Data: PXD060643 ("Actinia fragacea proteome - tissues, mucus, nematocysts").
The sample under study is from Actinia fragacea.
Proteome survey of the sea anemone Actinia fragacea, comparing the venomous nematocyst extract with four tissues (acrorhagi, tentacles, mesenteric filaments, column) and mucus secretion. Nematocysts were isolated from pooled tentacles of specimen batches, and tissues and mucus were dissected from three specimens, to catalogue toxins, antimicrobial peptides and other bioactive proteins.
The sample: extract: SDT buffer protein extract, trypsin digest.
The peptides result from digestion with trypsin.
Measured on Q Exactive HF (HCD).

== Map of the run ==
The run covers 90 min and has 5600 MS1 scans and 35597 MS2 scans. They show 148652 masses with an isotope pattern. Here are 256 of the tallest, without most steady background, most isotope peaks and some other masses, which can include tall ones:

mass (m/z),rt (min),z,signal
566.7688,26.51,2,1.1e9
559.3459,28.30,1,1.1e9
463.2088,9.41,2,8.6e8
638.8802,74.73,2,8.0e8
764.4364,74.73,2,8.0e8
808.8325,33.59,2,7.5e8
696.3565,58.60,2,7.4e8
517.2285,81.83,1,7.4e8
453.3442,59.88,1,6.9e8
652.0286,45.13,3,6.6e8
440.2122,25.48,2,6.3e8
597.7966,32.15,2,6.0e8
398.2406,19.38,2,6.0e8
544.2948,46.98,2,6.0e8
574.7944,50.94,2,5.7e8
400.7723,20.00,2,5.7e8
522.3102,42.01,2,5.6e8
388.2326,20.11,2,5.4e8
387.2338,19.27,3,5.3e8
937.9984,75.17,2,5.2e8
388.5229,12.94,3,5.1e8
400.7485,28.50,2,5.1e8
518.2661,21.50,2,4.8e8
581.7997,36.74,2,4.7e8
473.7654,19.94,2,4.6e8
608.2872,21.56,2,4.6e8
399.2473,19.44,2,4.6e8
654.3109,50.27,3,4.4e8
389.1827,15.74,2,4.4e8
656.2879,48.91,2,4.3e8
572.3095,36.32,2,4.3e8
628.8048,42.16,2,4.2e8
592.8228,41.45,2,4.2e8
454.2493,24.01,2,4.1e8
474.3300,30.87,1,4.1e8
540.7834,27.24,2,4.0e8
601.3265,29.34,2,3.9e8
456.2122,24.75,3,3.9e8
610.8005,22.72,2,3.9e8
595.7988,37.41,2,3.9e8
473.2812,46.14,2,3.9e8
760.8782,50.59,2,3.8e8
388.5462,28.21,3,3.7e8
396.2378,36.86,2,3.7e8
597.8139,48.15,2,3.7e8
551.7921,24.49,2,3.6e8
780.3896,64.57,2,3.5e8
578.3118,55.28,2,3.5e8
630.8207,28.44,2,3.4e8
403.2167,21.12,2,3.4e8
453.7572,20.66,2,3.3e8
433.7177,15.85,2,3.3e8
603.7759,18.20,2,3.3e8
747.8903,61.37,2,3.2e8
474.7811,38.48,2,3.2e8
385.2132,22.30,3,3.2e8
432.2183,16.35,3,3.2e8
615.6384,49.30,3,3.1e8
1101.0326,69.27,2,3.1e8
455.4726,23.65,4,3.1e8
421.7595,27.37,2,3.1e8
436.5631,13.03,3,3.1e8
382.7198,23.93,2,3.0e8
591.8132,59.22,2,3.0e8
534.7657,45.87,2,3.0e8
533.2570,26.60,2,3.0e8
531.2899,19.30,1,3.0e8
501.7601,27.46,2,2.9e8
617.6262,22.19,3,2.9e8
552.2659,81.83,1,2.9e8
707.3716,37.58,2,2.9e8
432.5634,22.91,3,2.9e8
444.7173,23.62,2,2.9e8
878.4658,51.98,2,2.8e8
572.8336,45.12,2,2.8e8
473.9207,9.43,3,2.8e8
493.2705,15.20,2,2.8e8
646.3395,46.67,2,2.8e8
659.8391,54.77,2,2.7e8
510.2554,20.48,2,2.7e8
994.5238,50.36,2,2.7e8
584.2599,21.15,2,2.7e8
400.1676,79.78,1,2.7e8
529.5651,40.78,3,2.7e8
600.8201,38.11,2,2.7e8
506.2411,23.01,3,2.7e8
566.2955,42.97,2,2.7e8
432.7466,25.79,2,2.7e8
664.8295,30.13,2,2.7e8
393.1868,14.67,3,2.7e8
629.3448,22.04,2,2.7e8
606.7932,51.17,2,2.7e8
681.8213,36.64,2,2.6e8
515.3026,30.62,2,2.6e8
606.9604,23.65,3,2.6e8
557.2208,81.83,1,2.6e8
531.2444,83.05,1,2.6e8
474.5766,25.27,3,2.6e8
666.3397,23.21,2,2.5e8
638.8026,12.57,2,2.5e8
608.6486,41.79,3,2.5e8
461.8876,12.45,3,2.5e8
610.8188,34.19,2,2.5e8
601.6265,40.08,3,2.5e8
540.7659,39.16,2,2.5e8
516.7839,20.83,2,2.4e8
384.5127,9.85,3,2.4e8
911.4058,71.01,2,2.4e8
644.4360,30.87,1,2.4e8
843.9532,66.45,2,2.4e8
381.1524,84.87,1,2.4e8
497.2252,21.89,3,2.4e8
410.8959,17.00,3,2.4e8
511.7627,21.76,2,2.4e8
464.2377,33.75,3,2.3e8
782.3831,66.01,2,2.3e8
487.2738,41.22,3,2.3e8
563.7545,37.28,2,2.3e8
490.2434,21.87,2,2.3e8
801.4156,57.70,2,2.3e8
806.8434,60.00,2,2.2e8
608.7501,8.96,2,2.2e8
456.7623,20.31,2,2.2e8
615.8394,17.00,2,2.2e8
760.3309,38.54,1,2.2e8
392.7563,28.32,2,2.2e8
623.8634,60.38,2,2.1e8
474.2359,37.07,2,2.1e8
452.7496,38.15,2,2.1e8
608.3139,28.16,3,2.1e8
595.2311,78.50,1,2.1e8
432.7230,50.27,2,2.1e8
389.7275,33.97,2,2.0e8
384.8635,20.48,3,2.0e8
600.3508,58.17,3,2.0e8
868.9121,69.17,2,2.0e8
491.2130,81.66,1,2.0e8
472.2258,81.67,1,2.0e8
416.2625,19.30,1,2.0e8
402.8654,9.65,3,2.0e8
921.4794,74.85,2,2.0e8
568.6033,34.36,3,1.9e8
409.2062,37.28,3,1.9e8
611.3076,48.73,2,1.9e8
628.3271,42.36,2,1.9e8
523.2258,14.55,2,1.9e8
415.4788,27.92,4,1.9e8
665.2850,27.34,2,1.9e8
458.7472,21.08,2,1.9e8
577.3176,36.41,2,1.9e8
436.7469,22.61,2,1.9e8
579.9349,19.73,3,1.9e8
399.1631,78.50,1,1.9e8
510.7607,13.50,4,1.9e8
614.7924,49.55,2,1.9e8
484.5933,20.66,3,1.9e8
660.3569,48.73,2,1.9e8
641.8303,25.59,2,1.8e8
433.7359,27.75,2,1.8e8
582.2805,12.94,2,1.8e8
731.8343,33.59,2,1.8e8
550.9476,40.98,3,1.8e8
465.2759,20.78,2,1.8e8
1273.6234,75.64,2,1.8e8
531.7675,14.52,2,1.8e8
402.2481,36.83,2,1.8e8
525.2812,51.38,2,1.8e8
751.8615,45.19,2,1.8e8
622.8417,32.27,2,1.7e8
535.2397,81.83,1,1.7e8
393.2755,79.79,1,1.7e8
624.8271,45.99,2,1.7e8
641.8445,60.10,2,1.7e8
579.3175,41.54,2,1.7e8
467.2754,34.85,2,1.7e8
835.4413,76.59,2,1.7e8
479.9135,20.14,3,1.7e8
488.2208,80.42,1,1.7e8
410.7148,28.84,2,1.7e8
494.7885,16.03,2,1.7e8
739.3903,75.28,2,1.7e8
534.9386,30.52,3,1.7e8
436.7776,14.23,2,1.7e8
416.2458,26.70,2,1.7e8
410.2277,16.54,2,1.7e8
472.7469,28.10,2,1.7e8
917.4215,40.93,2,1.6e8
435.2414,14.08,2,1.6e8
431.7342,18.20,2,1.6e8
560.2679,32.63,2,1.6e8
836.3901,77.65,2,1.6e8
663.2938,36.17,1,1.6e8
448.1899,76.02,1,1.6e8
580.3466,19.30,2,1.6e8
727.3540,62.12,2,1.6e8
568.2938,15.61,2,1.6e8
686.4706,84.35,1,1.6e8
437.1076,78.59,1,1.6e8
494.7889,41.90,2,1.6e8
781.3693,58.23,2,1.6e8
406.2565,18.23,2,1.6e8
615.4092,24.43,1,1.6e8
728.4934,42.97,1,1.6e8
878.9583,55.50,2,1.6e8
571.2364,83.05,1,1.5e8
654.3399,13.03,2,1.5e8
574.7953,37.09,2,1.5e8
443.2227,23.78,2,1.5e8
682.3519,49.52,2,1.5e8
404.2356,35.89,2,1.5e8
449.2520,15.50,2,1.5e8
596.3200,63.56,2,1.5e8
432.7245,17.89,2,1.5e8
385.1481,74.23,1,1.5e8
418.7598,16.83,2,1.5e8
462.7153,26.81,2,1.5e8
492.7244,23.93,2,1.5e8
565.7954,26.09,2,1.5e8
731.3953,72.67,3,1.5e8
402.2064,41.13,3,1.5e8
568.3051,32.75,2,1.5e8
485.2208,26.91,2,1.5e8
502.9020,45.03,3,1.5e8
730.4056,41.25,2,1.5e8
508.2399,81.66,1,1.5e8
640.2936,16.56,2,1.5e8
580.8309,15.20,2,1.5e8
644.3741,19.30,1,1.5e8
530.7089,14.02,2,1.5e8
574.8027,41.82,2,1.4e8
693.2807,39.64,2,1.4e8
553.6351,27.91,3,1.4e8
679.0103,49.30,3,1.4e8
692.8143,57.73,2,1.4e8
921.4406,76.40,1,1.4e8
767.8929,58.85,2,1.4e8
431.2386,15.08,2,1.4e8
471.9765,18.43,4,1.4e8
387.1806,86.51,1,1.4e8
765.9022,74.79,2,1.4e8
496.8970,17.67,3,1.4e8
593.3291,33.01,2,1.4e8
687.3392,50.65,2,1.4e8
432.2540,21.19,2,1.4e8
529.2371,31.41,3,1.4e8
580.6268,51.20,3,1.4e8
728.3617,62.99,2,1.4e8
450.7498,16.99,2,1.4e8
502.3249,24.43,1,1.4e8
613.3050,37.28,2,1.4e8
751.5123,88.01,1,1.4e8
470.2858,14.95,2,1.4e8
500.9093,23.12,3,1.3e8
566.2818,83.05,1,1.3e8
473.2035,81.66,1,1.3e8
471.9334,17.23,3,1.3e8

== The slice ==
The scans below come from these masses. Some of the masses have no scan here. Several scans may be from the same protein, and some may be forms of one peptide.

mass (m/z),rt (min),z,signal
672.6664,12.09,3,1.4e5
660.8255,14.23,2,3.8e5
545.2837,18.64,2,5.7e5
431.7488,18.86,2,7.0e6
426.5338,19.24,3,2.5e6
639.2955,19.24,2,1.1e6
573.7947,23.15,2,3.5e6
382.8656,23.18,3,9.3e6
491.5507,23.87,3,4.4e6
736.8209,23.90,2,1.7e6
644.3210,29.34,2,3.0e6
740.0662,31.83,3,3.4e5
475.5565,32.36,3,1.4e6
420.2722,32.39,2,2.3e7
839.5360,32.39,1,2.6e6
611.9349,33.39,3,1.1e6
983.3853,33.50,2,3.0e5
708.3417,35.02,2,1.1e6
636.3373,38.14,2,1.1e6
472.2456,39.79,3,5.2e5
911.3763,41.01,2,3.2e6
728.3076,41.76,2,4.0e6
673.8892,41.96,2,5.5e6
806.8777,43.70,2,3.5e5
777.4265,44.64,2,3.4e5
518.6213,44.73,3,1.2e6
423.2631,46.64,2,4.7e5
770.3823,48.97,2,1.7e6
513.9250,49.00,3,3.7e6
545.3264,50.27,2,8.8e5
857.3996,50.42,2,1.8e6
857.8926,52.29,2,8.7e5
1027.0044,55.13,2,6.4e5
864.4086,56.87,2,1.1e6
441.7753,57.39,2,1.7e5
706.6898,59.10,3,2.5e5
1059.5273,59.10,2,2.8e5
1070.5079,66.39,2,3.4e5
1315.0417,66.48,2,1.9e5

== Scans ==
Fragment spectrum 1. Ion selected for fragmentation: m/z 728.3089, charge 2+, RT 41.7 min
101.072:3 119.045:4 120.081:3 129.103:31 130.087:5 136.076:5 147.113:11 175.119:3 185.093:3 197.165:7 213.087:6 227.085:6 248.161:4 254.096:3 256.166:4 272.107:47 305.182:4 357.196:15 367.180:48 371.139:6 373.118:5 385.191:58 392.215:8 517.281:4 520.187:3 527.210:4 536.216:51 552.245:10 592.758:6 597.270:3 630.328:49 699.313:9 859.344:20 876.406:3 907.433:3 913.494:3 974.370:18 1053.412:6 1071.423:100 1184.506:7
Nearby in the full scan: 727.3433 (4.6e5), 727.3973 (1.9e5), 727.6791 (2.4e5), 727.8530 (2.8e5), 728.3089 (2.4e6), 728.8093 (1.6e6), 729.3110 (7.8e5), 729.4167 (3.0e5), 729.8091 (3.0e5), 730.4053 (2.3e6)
Candidates, best first:
#1 C[+39.9949]KLPDC[+57.0215]FC[+57.0215]SGTK (confidence 75%)
#2 something else (confidence 25%)
Protein: Uncharacterized protein LOC116302668 (LOC116302668, A0A6P8IM20, Actinia tenebrosa), if the peptide is right
Fragment matches:
1071.423: y9
385.191: b3
536.216: y9²⁺
367.180: b3-H2O
272.107: b2
129.103: y1-H2O
859.344: y7
974.370: y8
357.196: a3
147.113: y1
552.245: y5
699.313: y6
392.215: y4
1184.506: y10
1053.412: y9-H2O
213.087: PD internal
592.758: y10²⁺
373.118: PDC[+57.0215] internal
130.087: y1-NH3
305.182: y3
248.161: y2
527.210: y9-H2O²⁺
597.270: b5
120.081: F immonium
185.093: PD-CO internal
520.187: PDC[+57.0215]F internal
254.096: b2-H2O

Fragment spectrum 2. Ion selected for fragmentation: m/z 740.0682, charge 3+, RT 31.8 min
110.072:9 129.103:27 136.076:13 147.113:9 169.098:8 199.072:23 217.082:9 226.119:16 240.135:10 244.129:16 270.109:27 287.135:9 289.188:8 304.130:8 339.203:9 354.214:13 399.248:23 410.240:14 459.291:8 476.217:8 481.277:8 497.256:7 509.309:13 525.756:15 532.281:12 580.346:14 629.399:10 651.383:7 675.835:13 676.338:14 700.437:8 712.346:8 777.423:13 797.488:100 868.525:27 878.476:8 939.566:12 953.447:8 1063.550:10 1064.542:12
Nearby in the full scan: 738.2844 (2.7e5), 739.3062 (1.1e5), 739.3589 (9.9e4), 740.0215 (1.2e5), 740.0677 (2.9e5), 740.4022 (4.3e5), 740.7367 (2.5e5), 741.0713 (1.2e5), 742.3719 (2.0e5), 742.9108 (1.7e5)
Candidates, best first: unassigned

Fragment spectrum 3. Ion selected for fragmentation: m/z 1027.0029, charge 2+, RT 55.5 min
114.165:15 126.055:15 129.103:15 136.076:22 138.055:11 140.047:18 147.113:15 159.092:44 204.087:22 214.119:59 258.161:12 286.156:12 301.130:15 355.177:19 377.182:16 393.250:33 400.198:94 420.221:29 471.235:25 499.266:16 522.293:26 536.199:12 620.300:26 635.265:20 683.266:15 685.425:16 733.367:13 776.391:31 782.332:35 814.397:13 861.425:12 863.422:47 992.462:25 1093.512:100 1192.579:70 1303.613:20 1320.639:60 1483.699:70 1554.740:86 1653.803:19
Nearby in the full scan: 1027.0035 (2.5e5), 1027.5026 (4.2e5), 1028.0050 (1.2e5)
Candidates, best first:
#1 VNWVAYQVTESGVAEGSTR (confidence 99%)
Protein: Uncharacterized protein LOC116293127 (LOC116293127, A0A6P8HN24, Actinia tenebrosa)
Fragment matches:
1093.512: y11
400.198: b3
1554.740: y15
1483.699: y14
1192.579: y12
1320.639: y13
214.119: b2
863.422: y9
159.092: W immonium
776.391: y8
420.221: y4
620.300: y6
471.235: NWVA internal
992.462: y10
136.076: Y immonium
1303.613: y13-NH3
1653.803: y16
499.266: b4
301.130: NW internal
733.367: b6
861.425: b7
258.161: WV-CO internal
286.156: WV internal

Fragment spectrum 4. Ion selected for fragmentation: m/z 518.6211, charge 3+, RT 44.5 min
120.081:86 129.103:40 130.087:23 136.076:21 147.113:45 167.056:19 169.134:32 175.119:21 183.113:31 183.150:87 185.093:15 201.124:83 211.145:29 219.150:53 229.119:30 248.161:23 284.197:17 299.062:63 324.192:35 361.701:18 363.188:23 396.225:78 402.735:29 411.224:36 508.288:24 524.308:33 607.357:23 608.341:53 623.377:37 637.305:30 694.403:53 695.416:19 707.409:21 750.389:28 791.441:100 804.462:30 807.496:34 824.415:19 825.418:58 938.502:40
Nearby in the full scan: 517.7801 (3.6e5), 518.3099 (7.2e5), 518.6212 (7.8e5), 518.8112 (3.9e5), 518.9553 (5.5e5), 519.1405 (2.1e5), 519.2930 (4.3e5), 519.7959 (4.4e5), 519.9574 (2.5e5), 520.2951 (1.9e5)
Candidates, best first:
#1 GGNTHLGLPVFNTVK (confidence 90%)
Protein: Succinate--CoA ligase [ADP/GDP-forming] subunit alpha, mitochondrial (LOC116307395, A0A6P8J9G9, Actinia tenebrosa)
Fragment matches:
120.081: F immonium
608.341: y5
147.113: y1
129.103: y1-H2O
804.462: y7
637.305: b7
402.735: y7²⁺
750.389: b8
130.087: y1-NH3
707.409: y6
284.197: LGL internal

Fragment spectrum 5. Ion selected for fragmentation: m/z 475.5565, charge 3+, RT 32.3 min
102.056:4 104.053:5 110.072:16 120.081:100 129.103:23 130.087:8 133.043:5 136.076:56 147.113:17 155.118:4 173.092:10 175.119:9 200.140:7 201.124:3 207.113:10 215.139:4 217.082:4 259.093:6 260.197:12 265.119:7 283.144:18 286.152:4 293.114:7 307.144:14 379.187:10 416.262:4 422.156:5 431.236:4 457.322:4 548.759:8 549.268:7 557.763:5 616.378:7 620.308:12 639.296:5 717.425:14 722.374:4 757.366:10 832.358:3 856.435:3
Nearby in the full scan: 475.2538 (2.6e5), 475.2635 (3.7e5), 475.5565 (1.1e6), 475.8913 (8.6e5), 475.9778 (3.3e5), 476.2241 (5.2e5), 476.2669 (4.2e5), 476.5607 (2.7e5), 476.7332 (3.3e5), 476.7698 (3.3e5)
Candidates, best first:
#1 FYEEVHALEC[+57.0215]K (confidence 99%)
Protein: Nucleosome assembly protein 1-like 1 (LOC116308635, A0A6P8J4J7, Actinia tenebrosa)
Fragment matches:
120.081: F immonium
136.076: Y immonium
129.103: y1-H2O
283.144: a2
147.113: y1
110.072: H immonium
307.144: y2
620.308: y5
757.366: y6
379.187: y6²⁺
130.087: y1-NH3
548.759: y9-H2O²⁺
265.119: YE-CO internal
293.114: YE internal
549.268: y4
259.093: EE internal
422.156: YEE internal
557.763: y9²⁺
639.296: y10²⁺
133.043: C(cam) immonium
102.056: E immonium
856.435: y7

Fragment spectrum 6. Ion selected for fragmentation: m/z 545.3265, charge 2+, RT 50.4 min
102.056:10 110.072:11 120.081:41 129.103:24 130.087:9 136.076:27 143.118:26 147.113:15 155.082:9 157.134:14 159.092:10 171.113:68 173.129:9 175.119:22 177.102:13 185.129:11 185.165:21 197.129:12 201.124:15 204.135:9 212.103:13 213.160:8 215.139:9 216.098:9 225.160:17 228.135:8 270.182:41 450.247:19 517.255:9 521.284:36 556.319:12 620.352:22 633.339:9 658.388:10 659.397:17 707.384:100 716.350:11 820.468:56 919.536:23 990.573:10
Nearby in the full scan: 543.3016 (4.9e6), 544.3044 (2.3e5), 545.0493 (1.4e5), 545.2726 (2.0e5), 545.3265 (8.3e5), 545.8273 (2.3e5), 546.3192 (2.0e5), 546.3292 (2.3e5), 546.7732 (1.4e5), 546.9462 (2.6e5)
Candidates, best first:
#1 VAVISVAGAFR (confidence 99%)
Protein: LOW QUALITY PROTEIN: atlastin-2-like (LOC116294503, A0A6P8HQY9, Actinia tenebrosa)
Fragment matches:
707.384: y7
171.113: b2
820.468: y8
270.182: b3
120.081: F immonium
521.284: y5
143.118: a2
919.536: y9
620.352: y6
175.119: y1
185.165: VI-CO internal
450.247: y4
201.124: IS internal
990.573: y10
173.129: IS-CO internal
213.160: VI internal
228.135: VAG internal

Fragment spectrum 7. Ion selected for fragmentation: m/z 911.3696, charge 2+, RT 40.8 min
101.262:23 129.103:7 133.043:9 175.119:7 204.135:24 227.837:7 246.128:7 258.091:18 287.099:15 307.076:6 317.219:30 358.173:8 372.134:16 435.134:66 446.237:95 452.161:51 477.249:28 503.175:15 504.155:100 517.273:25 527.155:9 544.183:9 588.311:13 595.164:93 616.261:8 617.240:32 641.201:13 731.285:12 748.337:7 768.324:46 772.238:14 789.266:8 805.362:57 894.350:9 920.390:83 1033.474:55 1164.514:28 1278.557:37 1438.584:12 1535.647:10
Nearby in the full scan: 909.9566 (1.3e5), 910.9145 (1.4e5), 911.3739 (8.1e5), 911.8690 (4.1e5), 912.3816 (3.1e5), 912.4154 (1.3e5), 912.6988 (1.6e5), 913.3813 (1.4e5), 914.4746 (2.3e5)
Candidates, best first:
#1 N[+0.9840]GNPC[+57.0215]NMIDGC[+57.0215]AAPSSR (confidence 80%)
#2 NGN[+0.9840]PC[+57.0215]NMIDGC[+57.0215]AAPSSR (confidence 15%)
Protein: Uncharacterized protein LOC116302668 (LOC116302668, A0A6P8IM20, Actinia tenebrosa)
Fragment matches for the leading candidate:
446.237: y4
920.390: y9
805.362: y8
1033.474: y10
768.324: y14²⁺
1278.557: y12
1164.514: y11
517.273: y5
258.091: PC[+57.0215] internal
372.134: NPC[+57.0215] internal
503.175: PC[+57.0215]NM internal
287.099: b3
772.238: b7-NH3
588.311: y6
641.201: b6-NH3
731.285: PC[+57.0215]NMID internal
1438.584: y13
1535.647: y14
527.155: b5-NH3
133.043: C(cam) immonium
544.183: b5
789.266: b7
616.261: PC[+57.0215]NMI internal
748.337: y7
175.119: y1

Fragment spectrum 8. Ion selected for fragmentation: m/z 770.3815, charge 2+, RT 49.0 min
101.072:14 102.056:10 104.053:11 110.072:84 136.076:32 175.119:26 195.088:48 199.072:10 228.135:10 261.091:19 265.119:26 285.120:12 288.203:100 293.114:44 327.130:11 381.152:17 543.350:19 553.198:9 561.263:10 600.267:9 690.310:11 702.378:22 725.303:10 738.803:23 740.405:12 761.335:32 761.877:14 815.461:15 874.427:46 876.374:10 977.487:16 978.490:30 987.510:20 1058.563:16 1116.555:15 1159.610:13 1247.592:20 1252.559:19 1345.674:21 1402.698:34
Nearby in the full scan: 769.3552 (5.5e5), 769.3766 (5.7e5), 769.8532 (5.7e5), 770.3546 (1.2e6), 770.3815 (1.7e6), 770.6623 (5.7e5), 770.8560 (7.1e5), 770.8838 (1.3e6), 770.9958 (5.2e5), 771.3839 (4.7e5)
Candidates, best first:
#1 HGGETGWIGLQ[+0.9840]DLR (confidence 95%)
Protein: Uncharacterized protein LOC116293127 (LOC116293127, A0A6P8HN24, Actinia tenebrosa)
Fragment matches:
288.203: y2
110.072: H immonium
195.088: b2
1402.698: y13
175.119: y1
702.378: y6
1345.674: y12
1252.559: b12
381.152: b4
1058.563: y9
815.461: y7
1159.610: y10
102.056: E immonium
725.303: b7

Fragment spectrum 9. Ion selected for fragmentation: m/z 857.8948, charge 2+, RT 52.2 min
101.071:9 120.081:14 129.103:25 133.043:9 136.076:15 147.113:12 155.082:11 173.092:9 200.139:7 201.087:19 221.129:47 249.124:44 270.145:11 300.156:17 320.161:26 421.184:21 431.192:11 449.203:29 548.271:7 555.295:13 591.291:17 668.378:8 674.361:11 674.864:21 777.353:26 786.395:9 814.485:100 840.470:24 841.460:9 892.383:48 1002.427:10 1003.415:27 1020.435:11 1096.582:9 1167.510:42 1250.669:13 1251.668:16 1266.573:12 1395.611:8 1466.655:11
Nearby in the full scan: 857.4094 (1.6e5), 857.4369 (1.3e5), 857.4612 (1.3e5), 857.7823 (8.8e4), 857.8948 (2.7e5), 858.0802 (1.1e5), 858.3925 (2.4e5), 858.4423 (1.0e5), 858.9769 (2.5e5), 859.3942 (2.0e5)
Candidates, best first:
#1 TFAEVFQN[+0.9840]GEGLC[+57.0215]NK (confidence 99%)
Protein: Riboflavin-binding protein-like (LOC116299466, A0A6P8IE35, Actinia tenebrosa)
Fragment matches:
892.383: y8
221.129: a2
249.124: b2
1167.510: y10
449.203: b4
1003.415: y9-NH3
777.353: y7
320.161: b3
129.103: y1-H2O
421.184: y3
201.087: AE internal
591.291: y5
300.156: AEV internal
120.081: F immonium
147.113: y1
1266.573: y11
1020.435: y9
1466.655: y13
431.192: b4-H2O
1002.427: y9-H2O
101.071: Q immonium
133.043: C(cam) immonium
173.092: AE-CO internal
1395.611: y12
548.271: b5

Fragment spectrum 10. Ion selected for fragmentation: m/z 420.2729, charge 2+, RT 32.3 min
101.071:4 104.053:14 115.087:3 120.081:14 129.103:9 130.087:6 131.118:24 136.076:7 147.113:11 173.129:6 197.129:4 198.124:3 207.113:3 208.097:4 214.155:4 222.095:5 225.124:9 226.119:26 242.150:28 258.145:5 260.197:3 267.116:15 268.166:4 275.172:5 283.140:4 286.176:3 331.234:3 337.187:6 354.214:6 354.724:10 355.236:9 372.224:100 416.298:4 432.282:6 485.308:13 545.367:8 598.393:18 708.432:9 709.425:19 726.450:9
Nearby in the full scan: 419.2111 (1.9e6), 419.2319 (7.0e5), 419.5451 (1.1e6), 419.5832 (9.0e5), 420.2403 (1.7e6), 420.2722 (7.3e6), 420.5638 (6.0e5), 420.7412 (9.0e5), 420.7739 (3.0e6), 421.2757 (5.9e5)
Candidates, best first:
#1 LAGIIGPAK (confidence 90%)
#2 LAGIIPGAK (confidence 5%)
Protein: Nuclear pore membrane glycoprotein 210-like (LOC116290837, A0A6P8HDP3, Actinia tenebrosa)
Fragment matches for the leading candidate:
372.224: y4
242.150: b3
226.119: GPA internal
709.425: y8-NH3
598.393: y6
485.308: y5
147.113: y1
129.103: y1-H2O
726.450: y8
355.236: b4
130.087: y1-NH3
354.214: y4-H2O
268.166: IGP internal
214.155: a3

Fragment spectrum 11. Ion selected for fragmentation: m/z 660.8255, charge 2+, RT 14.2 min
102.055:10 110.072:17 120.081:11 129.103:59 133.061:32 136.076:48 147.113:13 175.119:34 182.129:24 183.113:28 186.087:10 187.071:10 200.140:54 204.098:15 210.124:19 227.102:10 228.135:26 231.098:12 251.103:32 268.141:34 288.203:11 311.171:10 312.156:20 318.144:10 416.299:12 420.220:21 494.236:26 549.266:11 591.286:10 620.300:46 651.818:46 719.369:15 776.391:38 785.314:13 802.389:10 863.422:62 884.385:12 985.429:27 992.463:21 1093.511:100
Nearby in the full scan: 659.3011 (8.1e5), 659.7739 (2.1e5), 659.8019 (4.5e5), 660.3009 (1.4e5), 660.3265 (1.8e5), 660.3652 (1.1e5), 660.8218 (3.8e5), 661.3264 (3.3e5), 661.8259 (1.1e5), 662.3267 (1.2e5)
Compared with scan 3, the neutral mass is about 732.35 Da lighter. Recurring here: that scan's y4, y6, y8, y9, y10 and y11.
Candidates, best first:
#1 QVTESGVAEGSTR (confidence 99%)
Protein: Uncharacterized protein LOC116293127 (LOC116293127, A0A6P8HN24, Actinia tenebrosa)
Fragment matches:
1093.511: y11
863.422: y9
200.140: a2
620.300: y6
651.818: p-H2O²⁺
776.391: y8
175.119: y1
228.135: b2
992.463: y10
420.220: y4
312.156: b3-NH3
210.124: b2-H2O
719.369: y7
231.098: TE internal
549.266: y5
187.071: EG internal
311.171: b3-H2O
102.055: E immonium

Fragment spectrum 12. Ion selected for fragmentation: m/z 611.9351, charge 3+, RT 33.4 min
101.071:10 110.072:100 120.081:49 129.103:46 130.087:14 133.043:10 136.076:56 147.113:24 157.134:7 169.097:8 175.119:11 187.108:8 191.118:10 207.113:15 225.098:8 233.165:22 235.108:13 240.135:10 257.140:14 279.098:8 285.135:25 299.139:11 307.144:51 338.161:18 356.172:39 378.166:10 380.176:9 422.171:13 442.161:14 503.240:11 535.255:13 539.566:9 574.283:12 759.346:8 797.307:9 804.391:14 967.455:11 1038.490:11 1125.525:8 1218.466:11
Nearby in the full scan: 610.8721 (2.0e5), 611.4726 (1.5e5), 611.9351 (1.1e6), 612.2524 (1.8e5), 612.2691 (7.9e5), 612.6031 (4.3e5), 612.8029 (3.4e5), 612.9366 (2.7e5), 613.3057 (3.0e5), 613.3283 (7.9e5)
Candidates, best first: no peptide assigned

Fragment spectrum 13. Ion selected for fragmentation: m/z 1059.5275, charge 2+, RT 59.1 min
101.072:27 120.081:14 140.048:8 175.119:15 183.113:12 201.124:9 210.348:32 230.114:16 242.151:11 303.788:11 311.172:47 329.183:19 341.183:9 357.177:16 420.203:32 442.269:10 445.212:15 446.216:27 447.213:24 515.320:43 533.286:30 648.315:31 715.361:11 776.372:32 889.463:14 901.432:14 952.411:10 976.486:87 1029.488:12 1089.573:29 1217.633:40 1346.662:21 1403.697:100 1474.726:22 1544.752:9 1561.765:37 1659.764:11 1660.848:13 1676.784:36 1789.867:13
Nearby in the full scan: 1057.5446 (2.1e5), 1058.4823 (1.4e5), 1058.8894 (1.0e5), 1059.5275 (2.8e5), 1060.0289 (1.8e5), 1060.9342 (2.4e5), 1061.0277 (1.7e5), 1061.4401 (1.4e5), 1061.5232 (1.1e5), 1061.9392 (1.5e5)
Candidates, best first:
#1 VTQLDSAGEQISLQDINMR (confidence 99%)
Protein: Wiskott-Aldrich syndrome protein family member (LOC116304477, A0A6P8ISC4, Actinia tenebrosa)
Fragment matches:
1403.697: y12
976.486: y8
311.172: b3-H2O
1217.633: y10
1561.765: y14
1676.784: y15
420.203: y3
776.372: y6
648.315: y5
533.286: y4
1089.573: y9
101.072: Q immonium
1474.726: y13
1346.662: y11
329.183: b3
230.114: TQ internal
357.177: QLD internal
175.119: y1
889.463: y7
901.432: b9
1789.867: y16
1029.488: b10
183.113: b2-H2O
242.151: QL internal
715.361: b7
1659.764: y15-NH3
442.269: b4
1544.752: y14-NH3
201.124: b2

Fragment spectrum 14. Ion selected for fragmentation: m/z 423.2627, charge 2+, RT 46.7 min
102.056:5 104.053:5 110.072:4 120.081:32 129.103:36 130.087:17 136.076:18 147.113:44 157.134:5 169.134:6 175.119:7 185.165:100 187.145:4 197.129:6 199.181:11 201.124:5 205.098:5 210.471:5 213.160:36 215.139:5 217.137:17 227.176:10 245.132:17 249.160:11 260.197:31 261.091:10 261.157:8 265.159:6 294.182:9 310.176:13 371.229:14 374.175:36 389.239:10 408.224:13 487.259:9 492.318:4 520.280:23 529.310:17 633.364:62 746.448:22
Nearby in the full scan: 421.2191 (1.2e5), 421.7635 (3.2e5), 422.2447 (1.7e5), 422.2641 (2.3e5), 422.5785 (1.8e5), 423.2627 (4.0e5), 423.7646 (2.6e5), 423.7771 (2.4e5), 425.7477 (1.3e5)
Candidates, best first:
#1 VLLMELK (confidence 99%)
Protein: MICOS complex subunit (LOC116293192, A0A6P8HJ88, Actinia tenebrosa)
Fragment matches:
185.165: a2
633.364: y5
147.113: y1
374.175: LME internal
129.103: y1-H2O
213.160: b2
260.197: y2
520.280: y4
746.448: y6
245.132: LM internal
217.137: LM-CO internal
130.087: y1-NH3
371.229: y3-H2O
199.181: LL-CO internal
227.176: LL internal
389.239: y3
261.091: ME internal
487.259: LLME internal
102.056: E immonium
104.053: M immonium

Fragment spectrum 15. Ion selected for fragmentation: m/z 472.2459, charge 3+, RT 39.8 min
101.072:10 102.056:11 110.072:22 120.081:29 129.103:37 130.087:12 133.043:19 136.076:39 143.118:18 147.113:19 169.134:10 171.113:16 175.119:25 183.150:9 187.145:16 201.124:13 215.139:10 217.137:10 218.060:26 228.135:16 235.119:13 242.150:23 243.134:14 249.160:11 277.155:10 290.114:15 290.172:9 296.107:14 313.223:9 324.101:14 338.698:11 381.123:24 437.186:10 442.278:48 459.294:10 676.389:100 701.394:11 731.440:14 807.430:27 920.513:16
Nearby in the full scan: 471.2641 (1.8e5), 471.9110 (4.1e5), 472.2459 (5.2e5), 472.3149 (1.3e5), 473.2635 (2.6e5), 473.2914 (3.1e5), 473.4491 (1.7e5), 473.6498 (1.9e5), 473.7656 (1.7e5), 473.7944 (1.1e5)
Candidates, best first:
#1 IGC[+57.0215]YLMPHPGLR with an M+1 precursor (confidence 99%)
Protein: LOW QUALITY PROTEIN: atlastin-2-like (LOC116294503, A0A6P8HQY9, Actinia tenebrosa)
Fragment matches:
676.389: y6
442.278: y4
136.076: Y immonium
807.430: y7
218.060: GC[+57.0215] internal
175.119: y1
381.123: GC[+57.0215]Y internal
110.072: H immonium
133.043: C(cam) immonium
143.118: a2
171.113: b2
920.513: y8
296.107: C[+57.0215]Y-CO internal
324.101: C[+57.0215]Y internal
235.119: PH internal
249.160: YL-CO internal
338.698: y6²⁺
277.155: YL internal
437.186: C[+57.0215]YL internal
290.172: y5²⁺

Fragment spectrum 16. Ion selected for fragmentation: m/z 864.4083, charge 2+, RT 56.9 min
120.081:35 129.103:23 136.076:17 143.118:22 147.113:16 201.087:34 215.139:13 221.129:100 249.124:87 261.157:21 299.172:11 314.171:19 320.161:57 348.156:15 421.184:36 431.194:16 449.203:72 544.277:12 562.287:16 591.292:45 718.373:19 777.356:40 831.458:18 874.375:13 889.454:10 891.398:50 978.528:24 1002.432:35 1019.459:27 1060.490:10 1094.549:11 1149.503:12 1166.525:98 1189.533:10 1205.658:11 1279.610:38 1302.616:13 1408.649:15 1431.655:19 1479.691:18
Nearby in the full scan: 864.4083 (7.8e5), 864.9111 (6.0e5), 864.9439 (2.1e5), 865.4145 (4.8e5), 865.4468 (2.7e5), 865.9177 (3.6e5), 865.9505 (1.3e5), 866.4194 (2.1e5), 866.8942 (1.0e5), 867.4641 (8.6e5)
Candidates, best first: not identified

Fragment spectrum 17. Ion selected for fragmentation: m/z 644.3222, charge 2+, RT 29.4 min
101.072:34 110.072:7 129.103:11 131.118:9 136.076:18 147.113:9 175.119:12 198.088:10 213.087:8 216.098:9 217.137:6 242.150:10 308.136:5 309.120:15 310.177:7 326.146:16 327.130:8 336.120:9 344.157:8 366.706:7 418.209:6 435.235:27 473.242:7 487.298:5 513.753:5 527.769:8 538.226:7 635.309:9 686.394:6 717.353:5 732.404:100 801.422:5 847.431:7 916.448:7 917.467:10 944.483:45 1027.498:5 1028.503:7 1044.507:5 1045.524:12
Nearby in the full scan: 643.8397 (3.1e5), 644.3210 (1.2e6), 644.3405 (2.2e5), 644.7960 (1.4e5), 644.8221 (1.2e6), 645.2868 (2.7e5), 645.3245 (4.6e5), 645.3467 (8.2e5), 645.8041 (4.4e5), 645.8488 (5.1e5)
Candidates, best first:
#1 QSQPDPSIPYR (confidence 99%)
Protein: Uncharacterized protein LOC116294805 (LOC116294805, A0A6P8HS82, Actinia tenebrosa)
Fragment matches:
732.404: y6
944.483: y8
101.072: a1
435.235: y3
136.076: Y immonium
326.146: b3-H2O
175.119: y1
198.088: b2-H2O
216.098: b2
635.309: p-H2O²⁺
344.157: b3
527.769: y9-H2O²⁺
327.130: b3-NH3
213.087: PD internal
538.226: b5-H2O
366.706: y6²⁺
847.431: y7
418.209: y3-NH3

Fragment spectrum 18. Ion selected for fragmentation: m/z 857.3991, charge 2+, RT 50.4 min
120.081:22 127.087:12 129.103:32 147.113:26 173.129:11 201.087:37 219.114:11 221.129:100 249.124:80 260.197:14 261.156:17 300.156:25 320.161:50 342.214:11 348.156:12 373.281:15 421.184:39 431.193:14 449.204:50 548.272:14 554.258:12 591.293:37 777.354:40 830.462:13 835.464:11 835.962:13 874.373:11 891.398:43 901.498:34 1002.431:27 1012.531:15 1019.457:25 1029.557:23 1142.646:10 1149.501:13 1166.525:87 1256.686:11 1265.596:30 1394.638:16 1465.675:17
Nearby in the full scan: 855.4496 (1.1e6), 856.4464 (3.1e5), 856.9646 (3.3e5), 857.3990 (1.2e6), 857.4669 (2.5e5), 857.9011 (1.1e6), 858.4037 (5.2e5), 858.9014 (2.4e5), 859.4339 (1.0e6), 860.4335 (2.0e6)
Against scan 9, this peptide measures about 0.99 Da lighter. The peaks in common include scan 9's b2, b3, b4, b5, y1, y3, y5 and y7. Shifted by that mass: scan 9's y8 to 891.398, y9 to 1019.457, y10 to 1166.525, y11 to 1265.596, y12 to 1394.638.
Candidates, best first:
#1 TFAEVFQNGEGLC[+57.0215]NK (confidence 99%)
Protein: Riboflavin-binding protein-like (LOC116299466, A0A6P8IE35, Actinia tenebrosa)
Fragment matches:
221.129: a2
1166.525: y10
249.124: b2
320.161: b3
449.204: b4
891.398: y8
777.354: y7
421.184: y3
591.293: y5
201.087: AE internal
129.103: y1-H2O
1265.596: y11
1002.431: y9-NH3
147.113: y1
1019.457: y9
300.156: AEV internal
120.081: F immonium
1465.675: y13
261.156: y2
1394.638: y12
548.272: b5
431.193: b4-H2O
1149.501: y10-NH3
348.156: FAE internal
219.114: FA internal
874.373: y8-NH3

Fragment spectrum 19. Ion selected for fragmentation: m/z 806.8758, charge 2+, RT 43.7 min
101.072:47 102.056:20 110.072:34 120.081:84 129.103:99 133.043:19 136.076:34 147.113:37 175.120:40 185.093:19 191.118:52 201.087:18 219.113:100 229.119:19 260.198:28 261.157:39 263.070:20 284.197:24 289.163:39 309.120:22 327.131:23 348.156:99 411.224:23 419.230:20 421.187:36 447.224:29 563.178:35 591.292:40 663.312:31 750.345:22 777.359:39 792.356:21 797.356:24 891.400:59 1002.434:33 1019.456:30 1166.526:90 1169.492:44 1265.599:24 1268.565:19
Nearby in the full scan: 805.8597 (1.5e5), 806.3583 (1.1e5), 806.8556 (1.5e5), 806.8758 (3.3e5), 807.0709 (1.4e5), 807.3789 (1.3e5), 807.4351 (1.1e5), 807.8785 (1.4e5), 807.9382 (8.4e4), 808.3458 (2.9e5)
Against scan 18, the neutral mass is about 101.05 Da lighter. The peaks in common include scan 18's y2, y3, y5, y7, y8, y9, y10 and y11. Moved by the same mass: that scan's b3 to 219.113 (b2 here), b4 to 348.156 (b3 here), b5 to 447.224 (b4 here).
Candidates, best first:
#1 FAEVFQNGEGLC[+57.0215]NK (confidence 99%)
Protein: Riboflavin-binding protein-like (LOC116299466, A0A6P8IE35, Actinia tenebrosa)
Fragment matches:
219.113: b2
348.156: b3
129.103: y1-H2O
1166.526: y10
120.081: F immonium
891.400: y8
191.118: a2
101.072: Q immonium
591.292: y5
777.359: y7
261.157: y2
147.113: y1
421.187: y3
1002.434: y9-NH3
1019.456: y9
447.224: b4
1265.599: y11
419.230: a4
102.056: E immonium
229.119: EV internal
133.043: C(cam) immonium
201.087: AE internal

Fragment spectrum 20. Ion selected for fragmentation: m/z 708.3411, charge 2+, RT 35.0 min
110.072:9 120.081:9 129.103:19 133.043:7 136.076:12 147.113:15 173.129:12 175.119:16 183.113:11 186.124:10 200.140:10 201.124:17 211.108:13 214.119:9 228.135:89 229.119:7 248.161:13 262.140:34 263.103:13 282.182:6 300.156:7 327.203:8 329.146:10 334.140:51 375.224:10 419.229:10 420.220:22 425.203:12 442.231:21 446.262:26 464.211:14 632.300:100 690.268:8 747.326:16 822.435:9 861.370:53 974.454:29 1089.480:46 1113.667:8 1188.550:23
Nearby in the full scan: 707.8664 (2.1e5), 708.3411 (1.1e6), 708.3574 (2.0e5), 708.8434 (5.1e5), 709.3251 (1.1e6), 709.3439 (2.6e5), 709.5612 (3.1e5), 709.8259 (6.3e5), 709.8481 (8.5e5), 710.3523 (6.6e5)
Candidates, best first:
#1 LNVDINDPN[+0.9840]SASR (confidence 98%)
Protein: Myelin transcription factor 1-like protein (LOC116295369, A0A6P8HUE4, Actinia tenebrosa)
Fragment matches:
632.300: y6
228.135: b2
861.370: y8
1089.480: y10
974.454: y9
1188.550: y11
420.220: y4
442.231: b4
201.124: DI-CO internal
747.326: y7
175.119: y1
211.108: b2-NH3
425.203: b4-NH3
186.124: NV-CO internal
200.140: a2
329.146: NVD internal
214.119: NV internal
327.203: b3
229.119: DI internal

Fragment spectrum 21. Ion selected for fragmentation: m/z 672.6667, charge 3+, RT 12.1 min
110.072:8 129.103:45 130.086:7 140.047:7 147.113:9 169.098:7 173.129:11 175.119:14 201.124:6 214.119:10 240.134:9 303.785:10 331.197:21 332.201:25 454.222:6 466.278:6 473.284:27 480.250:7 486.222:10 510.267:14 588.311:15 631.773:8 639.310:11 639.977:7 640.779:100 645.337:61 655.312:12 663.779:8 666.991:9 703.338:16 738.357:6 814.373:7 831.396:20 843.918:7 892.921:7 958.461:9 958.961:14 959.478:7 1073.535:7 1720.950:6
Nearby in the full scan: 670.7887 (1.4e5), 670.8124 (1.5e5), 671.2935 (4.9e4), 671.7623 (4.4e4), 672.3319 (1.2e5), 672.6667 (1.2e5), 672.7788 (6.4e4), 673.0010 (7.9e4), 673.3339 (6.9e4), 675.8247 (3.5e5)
Candidates, best first:
#1 VNDEKQEVNKQDDGIQR with an M+1 precursor (confidence 99%)
Protein: Myelin transcription factor 1-like protein (LOC116295369, A0A6P8HUE4, Actinia tenebrosa)
Fragment matches:
473.284: y4
831.396: y7
703.338: y6
588.311: y5
958.961: y16²⁺ M+1
175.119: y1
639.310: y16³⁺
214.119: b2
958.461: y16²⁺
814.373: y7-NH3
843.918: y14²⁺
1073.535: y9
892.921: y15-NH3²⁺
480.250: y8²⁺

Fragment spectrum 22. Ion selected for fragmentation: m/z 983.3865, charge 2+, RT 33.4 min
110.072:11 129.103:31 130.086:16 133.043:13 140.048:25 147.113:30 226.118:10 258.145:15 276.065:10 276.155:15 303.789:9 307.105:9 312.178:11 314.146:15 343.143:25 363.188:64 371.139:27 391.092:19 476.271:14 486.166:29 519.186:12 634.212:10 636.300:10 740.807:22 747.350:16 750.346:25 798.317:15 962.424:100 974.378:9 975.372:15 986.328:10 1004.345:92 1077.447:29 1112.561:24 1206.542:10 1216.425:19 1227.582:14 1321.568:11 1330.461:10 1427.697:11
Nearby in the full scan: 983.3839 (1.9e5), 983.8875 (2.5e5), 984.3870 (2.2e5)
Candidates, best first:
#1 C[+57.0215]N[-17.0265]IDC[+57.0215]DKDPDNC[+57.0215]ISEK (confidence 75%)
#2 something else (confidence 25%)
Protein: Alpha-galactosidase (LOC116299921, A0A6P8I8V6, Actinia tenebrosa), if the peptide is right
Fragment matches:
962.424: y8
1004.345: b8
363.188: y3
129.103: y1-H2O
147.113: y1
486.166: b4
1077.447: y9
371.139: b3
343.143: a3
750.346: y6
740.807: y12²⁺
1216.425: b10
391.092: DC[+57.0215]D internal
130.086: y1-NH3
258.145: y2-H2O
276.155: y2
798.317: y13²⁺
476.271: y4
133.043: a1
519.186: DC[+57.0215]DK internal
276.065: DC[+57.0215] internal
1330.461: b11
636.300: y5
986.328: b8-H2O
974.378: p-H2O²⁺

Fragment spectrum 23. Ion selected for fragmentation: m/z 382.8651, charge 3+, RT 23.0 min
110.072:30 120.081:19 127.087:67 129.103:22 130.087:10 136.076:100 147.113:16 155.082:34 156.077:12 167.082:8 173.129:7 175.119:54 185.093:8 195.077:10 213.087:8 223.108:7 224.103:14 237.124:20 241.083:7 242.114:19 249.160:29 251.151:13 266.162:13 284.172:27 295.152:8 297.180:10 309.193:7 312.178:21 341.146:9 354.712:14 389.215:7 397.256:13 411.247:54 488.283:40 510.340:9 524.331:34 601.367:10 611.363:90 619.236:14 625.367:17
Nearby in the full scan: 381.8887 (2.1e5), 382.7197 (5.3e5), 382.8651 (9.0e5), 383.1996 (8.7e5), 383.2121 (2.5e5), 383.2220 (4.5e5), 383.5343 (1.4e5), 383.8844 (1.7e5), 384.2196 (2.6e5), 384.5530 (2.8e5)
Candidates, best first:
#1 QETYDLIHK (confidence 99%)
Protein: Uncharacterized protein LOC116302668 (LOC116302668, A0A6P8IM20, Actinia tenebrosa)
Fragment matches:
136.076: Y immonium
110.072: H immonium
284.172: y2
129.103: y1-H2O
625.367: y5
147.113: y1
619.236: b5-H2O
397.256: y3
266.162: y2-H2O
130.087: y1-NH3
510.340: y4
341.146: b3-H2O
241.083: b2-NH3

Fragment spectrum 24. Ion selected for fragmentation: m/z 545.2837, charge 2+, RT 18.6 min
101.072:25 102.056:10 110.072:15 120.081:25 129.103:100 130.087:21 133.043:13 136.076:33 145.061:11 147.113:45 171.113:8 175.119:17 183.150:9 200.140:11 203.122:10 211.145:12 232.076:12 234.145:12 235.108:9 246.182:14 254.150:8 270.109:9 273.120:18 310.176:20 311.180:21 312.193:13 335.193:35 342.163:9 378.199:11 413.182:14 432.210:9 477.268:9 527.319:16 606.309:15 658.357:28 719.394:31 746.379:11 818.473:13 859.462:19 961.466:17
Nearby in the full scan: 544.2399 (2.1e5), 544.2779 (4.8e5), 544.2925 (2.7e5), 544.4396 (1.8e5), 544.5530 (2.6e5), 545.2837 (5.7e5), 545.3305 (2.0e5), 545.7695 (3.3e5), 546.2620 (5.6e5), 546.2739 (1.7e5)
Candidates, best first:
#1 KTSDPWEVK (confidence 99%)
Protein: Myelin transcription factor 1-like protein (LOC116295369, A0A6P8HUE4, Actinia tenebrosa)
Fragment matches:
129.103: y1-H2O
147.113: y1
658.357: y5
130.087: y1-NH3
961.466: y8
246.182: y2
102.056: E immonium
432.210: b4

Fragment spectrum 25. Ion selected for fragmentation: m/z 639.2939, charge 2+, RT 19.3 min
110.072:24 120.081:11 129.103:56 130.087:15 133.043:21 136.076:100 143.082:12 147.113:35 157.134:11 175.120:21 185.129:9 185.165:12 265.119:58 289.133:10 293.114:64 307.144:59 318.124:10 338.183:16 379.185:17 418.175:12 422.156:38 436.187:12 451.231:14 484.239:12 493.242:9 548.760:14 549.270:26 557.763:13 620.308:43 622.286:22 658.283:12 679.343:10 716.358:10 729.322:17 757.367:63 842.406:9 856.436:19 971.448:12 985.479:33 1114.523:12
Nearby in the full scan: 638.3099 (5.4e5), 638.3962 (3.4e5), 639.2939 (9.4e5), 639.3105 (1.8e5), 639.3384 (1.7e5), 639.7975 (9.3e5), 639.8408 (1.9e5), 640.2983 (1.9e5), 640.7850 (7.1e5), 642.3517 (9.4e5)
Relative to scan 5, the neutral mass is about 147.07 Da lighter. Recurring here: that scan's y1, y2, y4, y5, y6, y6²⁺, y7 and y9²⁺.
Candidates, best first:
#1 YEEVHALEC[+57.0215]K (confidence 99%)
Protein: Nucleosome assembly protein 1-like 1 (LOC116308635, A0A6P8J4J7, Actinia tenebrosa)
Fragment matches:
136.076: Y immonium
293.114: b2
757.367: y6
307.144: y2
265.119: a2
129.103: y1-H2O
620.308: y5
422.156: b3
147.113: y1
985.479: y8
549.270: y4
110.072: H immonium
133.043: C(cam) immonium
856.436: y7
729.322: b6
379.185: y6²⁺
130.087: y1-NH3
548.760: y9-H2O²⁺
451.231: HALE internal
557.763: y9²⁺
971.448: b8
436.187: y3
1114.523: y9
484.239: y8-H2O²⁺
658.283: b5
418.175: y3-H2O
157.134: AL-CO internal
289.133: y2-H2O
842.406: b7
493.242: y8²⁺
185.129: AL internal

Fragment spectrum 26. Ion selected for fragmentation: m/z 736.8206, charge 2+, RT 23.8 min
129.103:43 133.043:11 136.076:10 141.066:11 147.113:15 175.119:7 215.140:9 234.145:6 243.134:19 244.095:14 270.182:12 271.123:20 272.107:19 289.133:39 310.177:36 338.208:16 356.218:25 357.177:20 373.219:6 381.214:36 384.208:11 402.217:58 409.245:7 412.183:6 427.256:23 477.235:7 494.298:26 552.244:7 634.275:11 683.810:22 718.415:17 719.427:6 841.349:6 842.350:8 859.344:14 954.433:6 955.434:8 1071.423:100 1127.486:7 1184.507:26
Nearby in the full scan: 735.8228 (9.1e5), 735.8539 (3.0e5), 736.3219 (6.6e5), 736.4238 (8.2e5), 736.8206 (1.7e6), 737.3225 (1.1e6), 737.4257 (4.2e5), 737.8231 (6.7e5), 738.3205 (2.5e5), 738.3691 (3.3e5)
Candidates, best first:
#1 C[+57.0215]KLPDC[+57.0215]FC[+57.0215]SGTK (confidence 90%)
Protein: Uncharacterized protein LOC116302668 (LOC116302668, A0A6P8IM20, Actinia tenebrosa)
Fragment matches:
1071.423: y9
402.217: b3
129.103: y1-H2O
289.133: b2
1184.507: y10
271.123: b2-H2O
272.107: b2-NH3
147.113: y1
859.344: y7
384.208: b3-H2O
133.043: a1
552.244: y5

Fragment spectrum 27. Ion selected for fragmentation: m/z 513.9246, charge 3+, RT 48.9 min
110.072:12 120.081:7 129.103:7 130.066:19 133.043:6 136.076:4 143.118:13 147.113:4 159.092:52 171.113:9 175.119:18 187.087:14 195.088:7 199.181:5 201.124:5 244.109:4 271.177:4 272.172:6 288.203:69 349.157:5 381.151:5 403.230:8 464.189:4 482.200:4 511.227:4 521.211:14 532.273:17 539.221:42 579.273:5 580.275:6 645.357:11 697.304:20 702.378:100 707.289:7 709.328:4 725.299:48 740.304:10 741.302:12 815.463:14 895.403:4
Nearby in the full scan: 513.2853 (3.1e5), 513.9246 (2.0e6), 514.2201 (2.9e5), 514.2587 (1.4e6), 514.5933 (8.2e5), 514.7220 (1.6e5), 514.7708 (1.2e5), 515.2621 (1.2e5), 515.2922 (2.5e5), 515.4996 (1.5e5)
Same neutral mass as scan 8, at another charge and at about the same time. The peaks in common include scan 8's b2, b4, b7, y1, y2, y6 and y7.
Candidates, best first:
#1 HGGETGWIGLQ[+0.9840]DLR (confidence 99%)
Protein: Uncharacterized protein LOC116293127 (LOC116293127, A0A6P8HN24, Actinia tenebrosa)
Fragment matches:
702.378: y6
288.203: y2
159.092: W immonium
725.299: b7
539.221: b6
697.304: a7
175.119: y1
532.273: y4
521.211: b6-H2O
815.463: y7
143.118: IG-CO internal
110.072: H immonium
645.357: y5
171.113: IG internal
403.230: y3
195.088: b2
707.289: b7-H2O
381.151: b4
895.403: b9
482.200: b5
244.109: GW internal
464.189: b5-H2O
511.227: a6
271.177: y2-NH3

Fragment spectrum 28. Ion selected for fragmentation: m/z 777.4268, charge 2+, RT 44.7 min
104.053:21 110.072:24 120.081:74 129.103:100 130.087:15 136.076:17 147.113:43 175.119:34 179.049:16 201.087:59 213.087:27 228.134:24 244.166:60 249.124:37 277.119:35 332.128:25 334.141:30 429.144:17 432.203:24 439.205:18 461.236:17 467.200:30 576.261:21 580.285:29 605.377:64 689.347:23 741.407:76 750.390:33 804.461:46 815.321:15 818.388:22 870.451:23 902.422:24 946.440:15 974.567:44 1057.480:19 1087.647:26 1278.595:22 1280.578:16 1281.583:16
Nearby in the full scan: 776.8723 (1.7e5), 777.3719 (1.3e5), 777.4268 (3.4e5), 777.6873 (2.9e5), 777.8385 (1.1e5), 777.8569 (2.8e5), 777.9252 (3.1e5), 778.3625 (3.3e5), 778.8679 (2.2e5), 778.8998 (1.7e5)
Same neutral mass as scan 4, in a different charge state and at about the same time. Recurring here: that scan's b8, y1 and y7.
Candidates, best first:
#1 GGNTHLGLPVFNTVK (confidence 90%)
Protein: Succinate--CoA ligase [ADP/GDP-forming] subunit alpha, mitochondrial (LOC116307395, A0A6P8J9G9, Actinia tenebrosa)
Fragment matches:
129.103: y1-H2O
120.081: F immonium
804.461: y7
974.567: y9
147.113: y1
750.390: b8
467.200: b5
580.285: b6
1087.647: y10
110.072: H immonium
439.205: a5
130.087: y1-NH3

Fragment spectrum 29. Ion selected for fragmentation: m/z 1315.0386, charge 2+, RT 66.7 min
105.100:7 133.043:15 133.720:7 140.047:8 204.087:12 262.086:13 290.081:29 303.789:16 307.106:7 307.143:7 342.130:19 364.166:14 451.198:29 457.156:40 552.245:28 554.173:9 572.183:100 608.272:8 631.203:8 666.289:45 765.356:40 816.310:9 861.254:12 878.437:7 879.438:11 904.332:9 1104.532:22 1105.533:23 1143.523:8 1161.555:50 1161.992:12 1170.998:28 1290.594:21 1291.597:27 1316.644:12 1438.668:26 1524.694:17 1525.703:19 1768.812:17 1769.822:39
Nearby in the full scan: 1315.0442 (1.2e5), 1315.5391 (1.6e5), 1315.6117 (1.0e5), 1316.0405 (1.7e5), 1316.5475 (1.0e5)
Candidates, best first:
#1 C[+57.0215]EPDEDDPFSFEGPEIVNTSGC[+57.0215]K (confidence 99%)
Protein: Nucleosome assembly protein 1-like 1 (LOC116308635, A0A6P8J4J7, Actinia tenebrosa)
Fragment matches:
572.183: PDEDD internal
1161.555: y11
666.289: y6
457.156: PDED internal
765.356: y7
451.198: y4
290.081: b2
552.245: y5
1291.597: y12 M+1
1105.533: y10 M+1
1104.532: y10
1290.594: y12
1525.703: y14 M+1
342.130: EPD internal
1768.812: y16
1524.694: y14
133.043: a1
364.166: y3
262.086: a2
861.254: b7
1161.992: y21-NH3²⁺
631.203: b5
608.272: PFSFE internal
878.437: y8
307.143: y2

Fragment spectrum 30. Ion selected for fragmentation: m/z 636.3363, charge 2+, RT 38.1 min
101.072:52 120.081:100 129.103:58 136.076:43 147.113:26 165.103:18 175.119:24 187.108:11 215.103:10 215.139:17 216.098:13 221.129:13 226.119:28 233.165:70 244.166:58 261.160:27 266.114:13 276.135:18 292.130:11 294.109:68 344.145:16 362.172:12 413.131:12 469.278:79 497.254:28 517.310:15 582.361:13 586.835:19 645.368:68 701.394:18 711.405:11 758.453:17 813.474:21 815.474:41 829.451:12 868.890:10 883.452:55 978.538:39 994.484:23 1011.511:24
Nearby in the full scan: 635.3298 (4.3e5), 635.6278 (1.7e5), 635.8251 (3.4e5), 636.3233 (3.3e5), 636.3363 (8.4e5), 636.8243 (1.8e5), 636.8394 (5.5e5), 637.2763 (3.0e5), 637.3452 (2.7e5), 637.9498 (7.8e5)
Candidates, best first:
#1 IFQGDELPQPK (confidence 99%)
Protein: LOW QUALITY PROTEIN: atlastin-2-like (LOC116294503, A0A6P8HQY9, Actinia tenebrosa)
Fragment matches:
120.081: F immonium
469.278: y4
233.165: a2
129.103: y1-H2O
244.166: y2
883.452: y8
101.072: Q immonium
226.119: PQ internal
497.254: y9-H2O²⁺
261.160: b2
147.113: y1
1011.511: y9
994.484: y9-NH3
276.135: FQ internal
582.361: y5
711.405: y6

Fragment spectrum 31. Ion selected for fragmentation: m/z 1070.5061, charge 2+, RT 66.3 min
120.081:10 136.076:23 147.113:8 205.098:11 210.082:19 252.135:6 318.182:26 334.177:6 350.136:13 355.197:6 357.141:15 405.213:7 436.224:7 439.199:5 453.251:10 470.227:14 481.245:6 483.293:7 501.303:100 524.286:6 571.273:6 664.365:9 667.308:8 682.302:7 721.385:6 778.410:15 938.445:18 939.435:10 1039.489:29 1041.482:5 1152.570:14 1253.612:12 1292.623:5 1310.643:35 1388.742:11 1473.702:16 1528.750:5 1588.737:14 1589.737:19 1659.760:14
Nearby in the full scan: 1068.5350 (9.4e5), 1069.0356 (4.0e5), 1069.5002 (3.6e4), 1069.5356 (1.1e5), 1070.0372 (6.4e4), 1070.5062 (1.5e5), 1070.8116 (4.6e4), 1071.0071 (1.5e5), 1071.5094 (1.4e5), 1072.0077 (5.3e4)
Candidates, best first:
#1 FGIYADYGTLTC[+57.0215]GGYPGSIK (confidence 99%)
Protein: Alpha-galactosidase (LOC116299921, A0A6P8I8V6, Actinia tenebrosa)
Fragment matches:
501.303: y5
1310.643: y13
1039.489: y10
318.182: b3
136.076: Y immonium
1589.737: y15 M+1
938.445: y9
1473.702: y14
778.410: y8
1659.760: y16
1152.570: y11
1588.737: y15
350.136: YAD internal
1253.612: y12
205.098: b2
120.081: F immonium
453.251: a4
664.365: y6
667.308: b6
147.113: y1
483.293: y5-H2O
405.213: GIYA internal
355.197: PGSI internal
721.385: y7
334.177: GIY internal
481.245: b4
1292.623: y13-H2O

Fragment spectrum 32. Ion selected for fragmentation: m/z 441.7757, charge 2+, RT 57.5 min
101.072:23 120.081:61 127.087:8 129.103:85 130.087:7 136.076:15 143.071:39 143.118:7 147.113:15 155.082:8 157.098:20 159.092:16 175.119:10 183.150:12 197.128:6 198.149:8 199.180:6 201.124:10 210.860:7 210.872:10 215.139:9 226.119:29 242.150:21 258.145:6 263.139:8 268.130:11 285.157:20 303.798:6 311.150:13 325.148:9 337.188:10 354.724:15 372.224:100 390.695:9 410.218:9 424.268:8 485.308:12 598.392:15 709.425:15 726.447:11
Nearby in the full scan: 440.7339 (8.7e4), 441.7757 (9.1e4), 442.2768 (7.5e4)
Relative to scan 10, this peptide measures about 43.01 Da heavier. The peaks in common include that scan's y1, y4, y5, y6 and y8. Moved by the same mass: scan 10's b3 to 285.157.
Candidates, best first:
#1 [+43.0058]-LAGIIGPAK (confidence 90%)
Protein: Nuclear pore membrane glycoprotein 210-like (LOC116290837, A0A6P8HDP3, Actinia tenebrosa)
Fragment matches:
372.224: y4
129.103: a1
226.119: GPA internal
242.150: AGI internal
157.098: b1
285.157: b3
147.113: y1
709.425: y8-NH3
598.392: y6
485.308: y5
726.447: y8
201.124: y2-NH3
155.082: GP internal
127.087: GP-CO internal
130.087: y1-NH3

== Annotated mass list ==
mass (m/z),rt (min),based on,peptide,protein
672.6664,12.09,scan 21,VNDEKQEVNKQDDGIQR with an M+1 precursor,Myelin transcription factor 1-like protein (A0A6P8HUE4)
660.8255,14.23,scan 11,QVTESGVAEGSTR,Uncharacterized protein LOC116293127 (A0A6P8HN24)
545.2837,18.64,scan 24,KTSDPWEVK,Myelin transcription factor 1-like protein (A0A6P8HUE4)
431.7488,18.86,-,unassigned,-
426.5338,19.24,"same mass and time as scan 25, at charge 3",YEEVHALEC[+57.0215]K,Nucleosome assembly protein 1-like 1 (A0A6P8J4J7)
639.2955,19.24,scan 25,YEEVHALEC[+57.0215]K,Nucleosome assembly protein 1-like 1 (A0A6P8J4J7)
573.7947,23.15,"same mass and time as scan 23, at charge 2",QETYDLIHK,Uncharacterized protein LOC116302668 (A0A6P8IM20)
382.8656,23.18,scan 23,QETYDLIHK,Uncharacterized protein LOC116302668 (A0A6P8IM20)
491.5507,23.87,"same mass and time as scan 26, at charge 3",C[+57.0215]KLPDC[+57.0215]FC[+57.0215]SGTK,Uncharacterized protein LOC116302668 (A0A6P8IM20)
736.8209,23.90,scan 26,C[+57.0215]KLPDC[+57.0215]FC[+57.0215]SGTK,Uncharacterized protein LOC116302668 (A0A6P8IM20)
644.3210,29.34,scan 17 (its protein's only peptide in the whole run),QSQPDPSIPYR,Uncharacterized protein LOC116294805 (A0A6P8HS82) (rests on one peptide)
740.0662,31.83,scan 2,unassigned,-
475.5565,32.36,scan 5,FYEEVHALEC[+57.0215]K,Nucleosome assembly protein 1-like 1 (A0A6P8J4J7)
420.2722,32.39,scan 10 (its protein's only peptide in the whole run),LAGIIGPAK,Nuclear pore membrane glycoprotein 210-like (A0A6P8HDP3) (rests on one peptide)
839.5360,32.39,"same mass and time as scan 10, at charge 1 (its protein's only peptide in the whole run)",LAGIIGPAK,Nuclear pore membrane glycoprotein 210-like (A0A6P8HDP3) (rests on one peptide)
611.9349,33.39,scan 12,unassigned,-
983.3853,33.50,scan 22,C[+57.0215]N[-17.0265]IDC[+57.0215]DKDPDNC[+57.0215]ISEK (uncertain),"Alpha-galactosidase (A0A6P8I8V6), if the peptide is right"
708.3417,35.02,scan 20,LNVDINDPN[+0.9840]SASR,Myelin transcription factor 1-like protein (A0A6P8HUE4)
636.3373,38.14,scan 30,IFQGDELPQPK,LOW QUALITY PROTEIN: atlastin-2-like (A0A6P8HQY9)
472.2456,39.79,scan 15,IGC[+57.0215]YLMPHPGLR with an M+1 precursor,LOW QUALITY PROTEIN: atlastin-2-like (A0A6P8HQY9)
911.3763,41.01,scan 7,N[+0.9840]GNPC[+57.0215]NMIDGC[+57.0215]AAPSSR (site uncertain),Uncharacterized protein LOC116302668 (A0A6P8IM20)
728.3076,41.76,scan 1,C[+39.9949]KLPDC[+57.0215]FC[+57.0215]SGTK (uncertain),"Uncharacterized protein LOC116302668 (A0A6P8IM20), if the peptide is right"
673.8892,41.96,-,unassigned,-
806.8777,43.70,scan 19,FAEVFQNGEGLC[+57.0215]NK,Riboflavin-binding protein-like (A0A6P8IE35)
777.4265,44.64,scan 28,GGNTHLGLPVFNTVK,"Succinate--CoA ligase [ADP/GDP-forming] subunit alpha, mitochondrial (A0A6P8J9G9)"
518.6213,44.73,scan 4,GGNTHLGLPVFNTVK,"Succinate--CoA ligase [ADP/GDP-forming] subunit alpha, mitochondrial (A0A6P8J9G9)"
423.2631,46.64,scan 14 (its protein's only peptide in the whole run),VLLMELK,MICOS complex subunit (A0A6P8HJ88) (rests on one peptide)
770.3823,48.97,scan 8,HGGETGWIGLQ[+0.9840]DLR,Uncharacterized protein LOC116293127 (A0A6P8HN24)
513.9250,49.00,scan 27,HGGETGWIGLQ[+0.9840]DLR,Uncharacterized protein LOC116293127 (A0A6P8HN24)
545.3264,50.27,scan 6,VAVISVAGAFR,LOW QUALITY PROTEIN: atlastin-2-like (A0A6P8HQY9)
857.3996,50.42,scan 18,TFAEVFQNGEGLC[+57.0215]NK,Riboflavin-binding protein-like (A0A6P8IE35)
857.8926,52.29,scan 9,TFAEVFQN[+0.9840]GEGLC[+57.0215]NK,Riboflavin-binding protein-like (A0A6P8IE35)
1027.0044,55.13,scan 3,VNWVAYQVTESGVAEGSTR,Uncharacterized protein LOC116293127 (A0A6P8HN24)
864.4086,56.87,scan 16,unassigned,-
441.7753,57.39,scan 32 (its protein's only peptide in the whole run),[+43.0058]-LAGIIGPAK,Nuclear pore membrane glycoprotein 210-like (A0A6P8HDP3) (rests on one peptide)
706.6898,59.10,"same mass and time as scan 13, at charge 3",VTQLDSAGEQISLQDINMR,Wiskott-Aldrich syndrome protein family member (A0A6P8ISC4)
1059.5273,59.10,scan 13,VTQLDSAGEQISLQDINMR,Wiskott-Aldrich syndrome protein family member (A0A6P8ISC4)
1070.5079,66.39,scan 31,FGIYADYGTLTC[+57.0215]GGYPGSIK,Alpha-galactosidase (A0A6P8I8V6)
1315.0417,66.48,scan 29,C[+57.0215]EPDEDDPFSFEGPEIVNTSGC[+57.0215]K,Nucleosome assembly protein 1-like 1 (A0A6P8J4J7)

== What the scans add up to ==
- Scans 3, 8, 11 and 27: 3 peptides of Uncharacterized protein LOC116293127 (LOC116293127, A0A6P8HN24, Actinia tenebrosa). These scans cover residues 100-118 and 720-733 of its 1161 residues.
- Scans 5, 25 and 29: 3 peptides of Nucleosome assembly protein 1-like 1 (LOC116308635, A0A6P8J4J7, Actinia tenebrosa). These scans cover residues 82-92 and 260-282 of its 414 residues.
- Scans 6, 15 and 30: 3 peptides of LOW QUALITY PROTEIN: atlastin-2-like (LOC116294503, A0A6P8HQY9, Actinia tenebrosa). These scans cover residues 62-72, 264-275 and 335-345 of its 548 residues.
- Scans 7, 23 and 26: 3 peptides of Uncharacterized protein LOC116302668 (LOC116302668, A0A6P8IM20, Actinia tenebrosa). These scans cover residues 35-46 and 240-265 of its 382 residues. Scan 1 may belong here too.
- Scans 9, 18 and 19: 2 peptides of Riboflavin-binding protein-like (LOC116299466, A0A6P8IE35, Actinia tenebrosa). These scans cover residues 129-143 of its 179 residues.
- Scans 20, 21 and 24: 3 peptides of Myelin transcription factor 1-like protein (LOC116295369, A0A6P8HUE4, Actinia tenebrosa). These scans cover residues 18-26 and 105-134 of its 221 residues.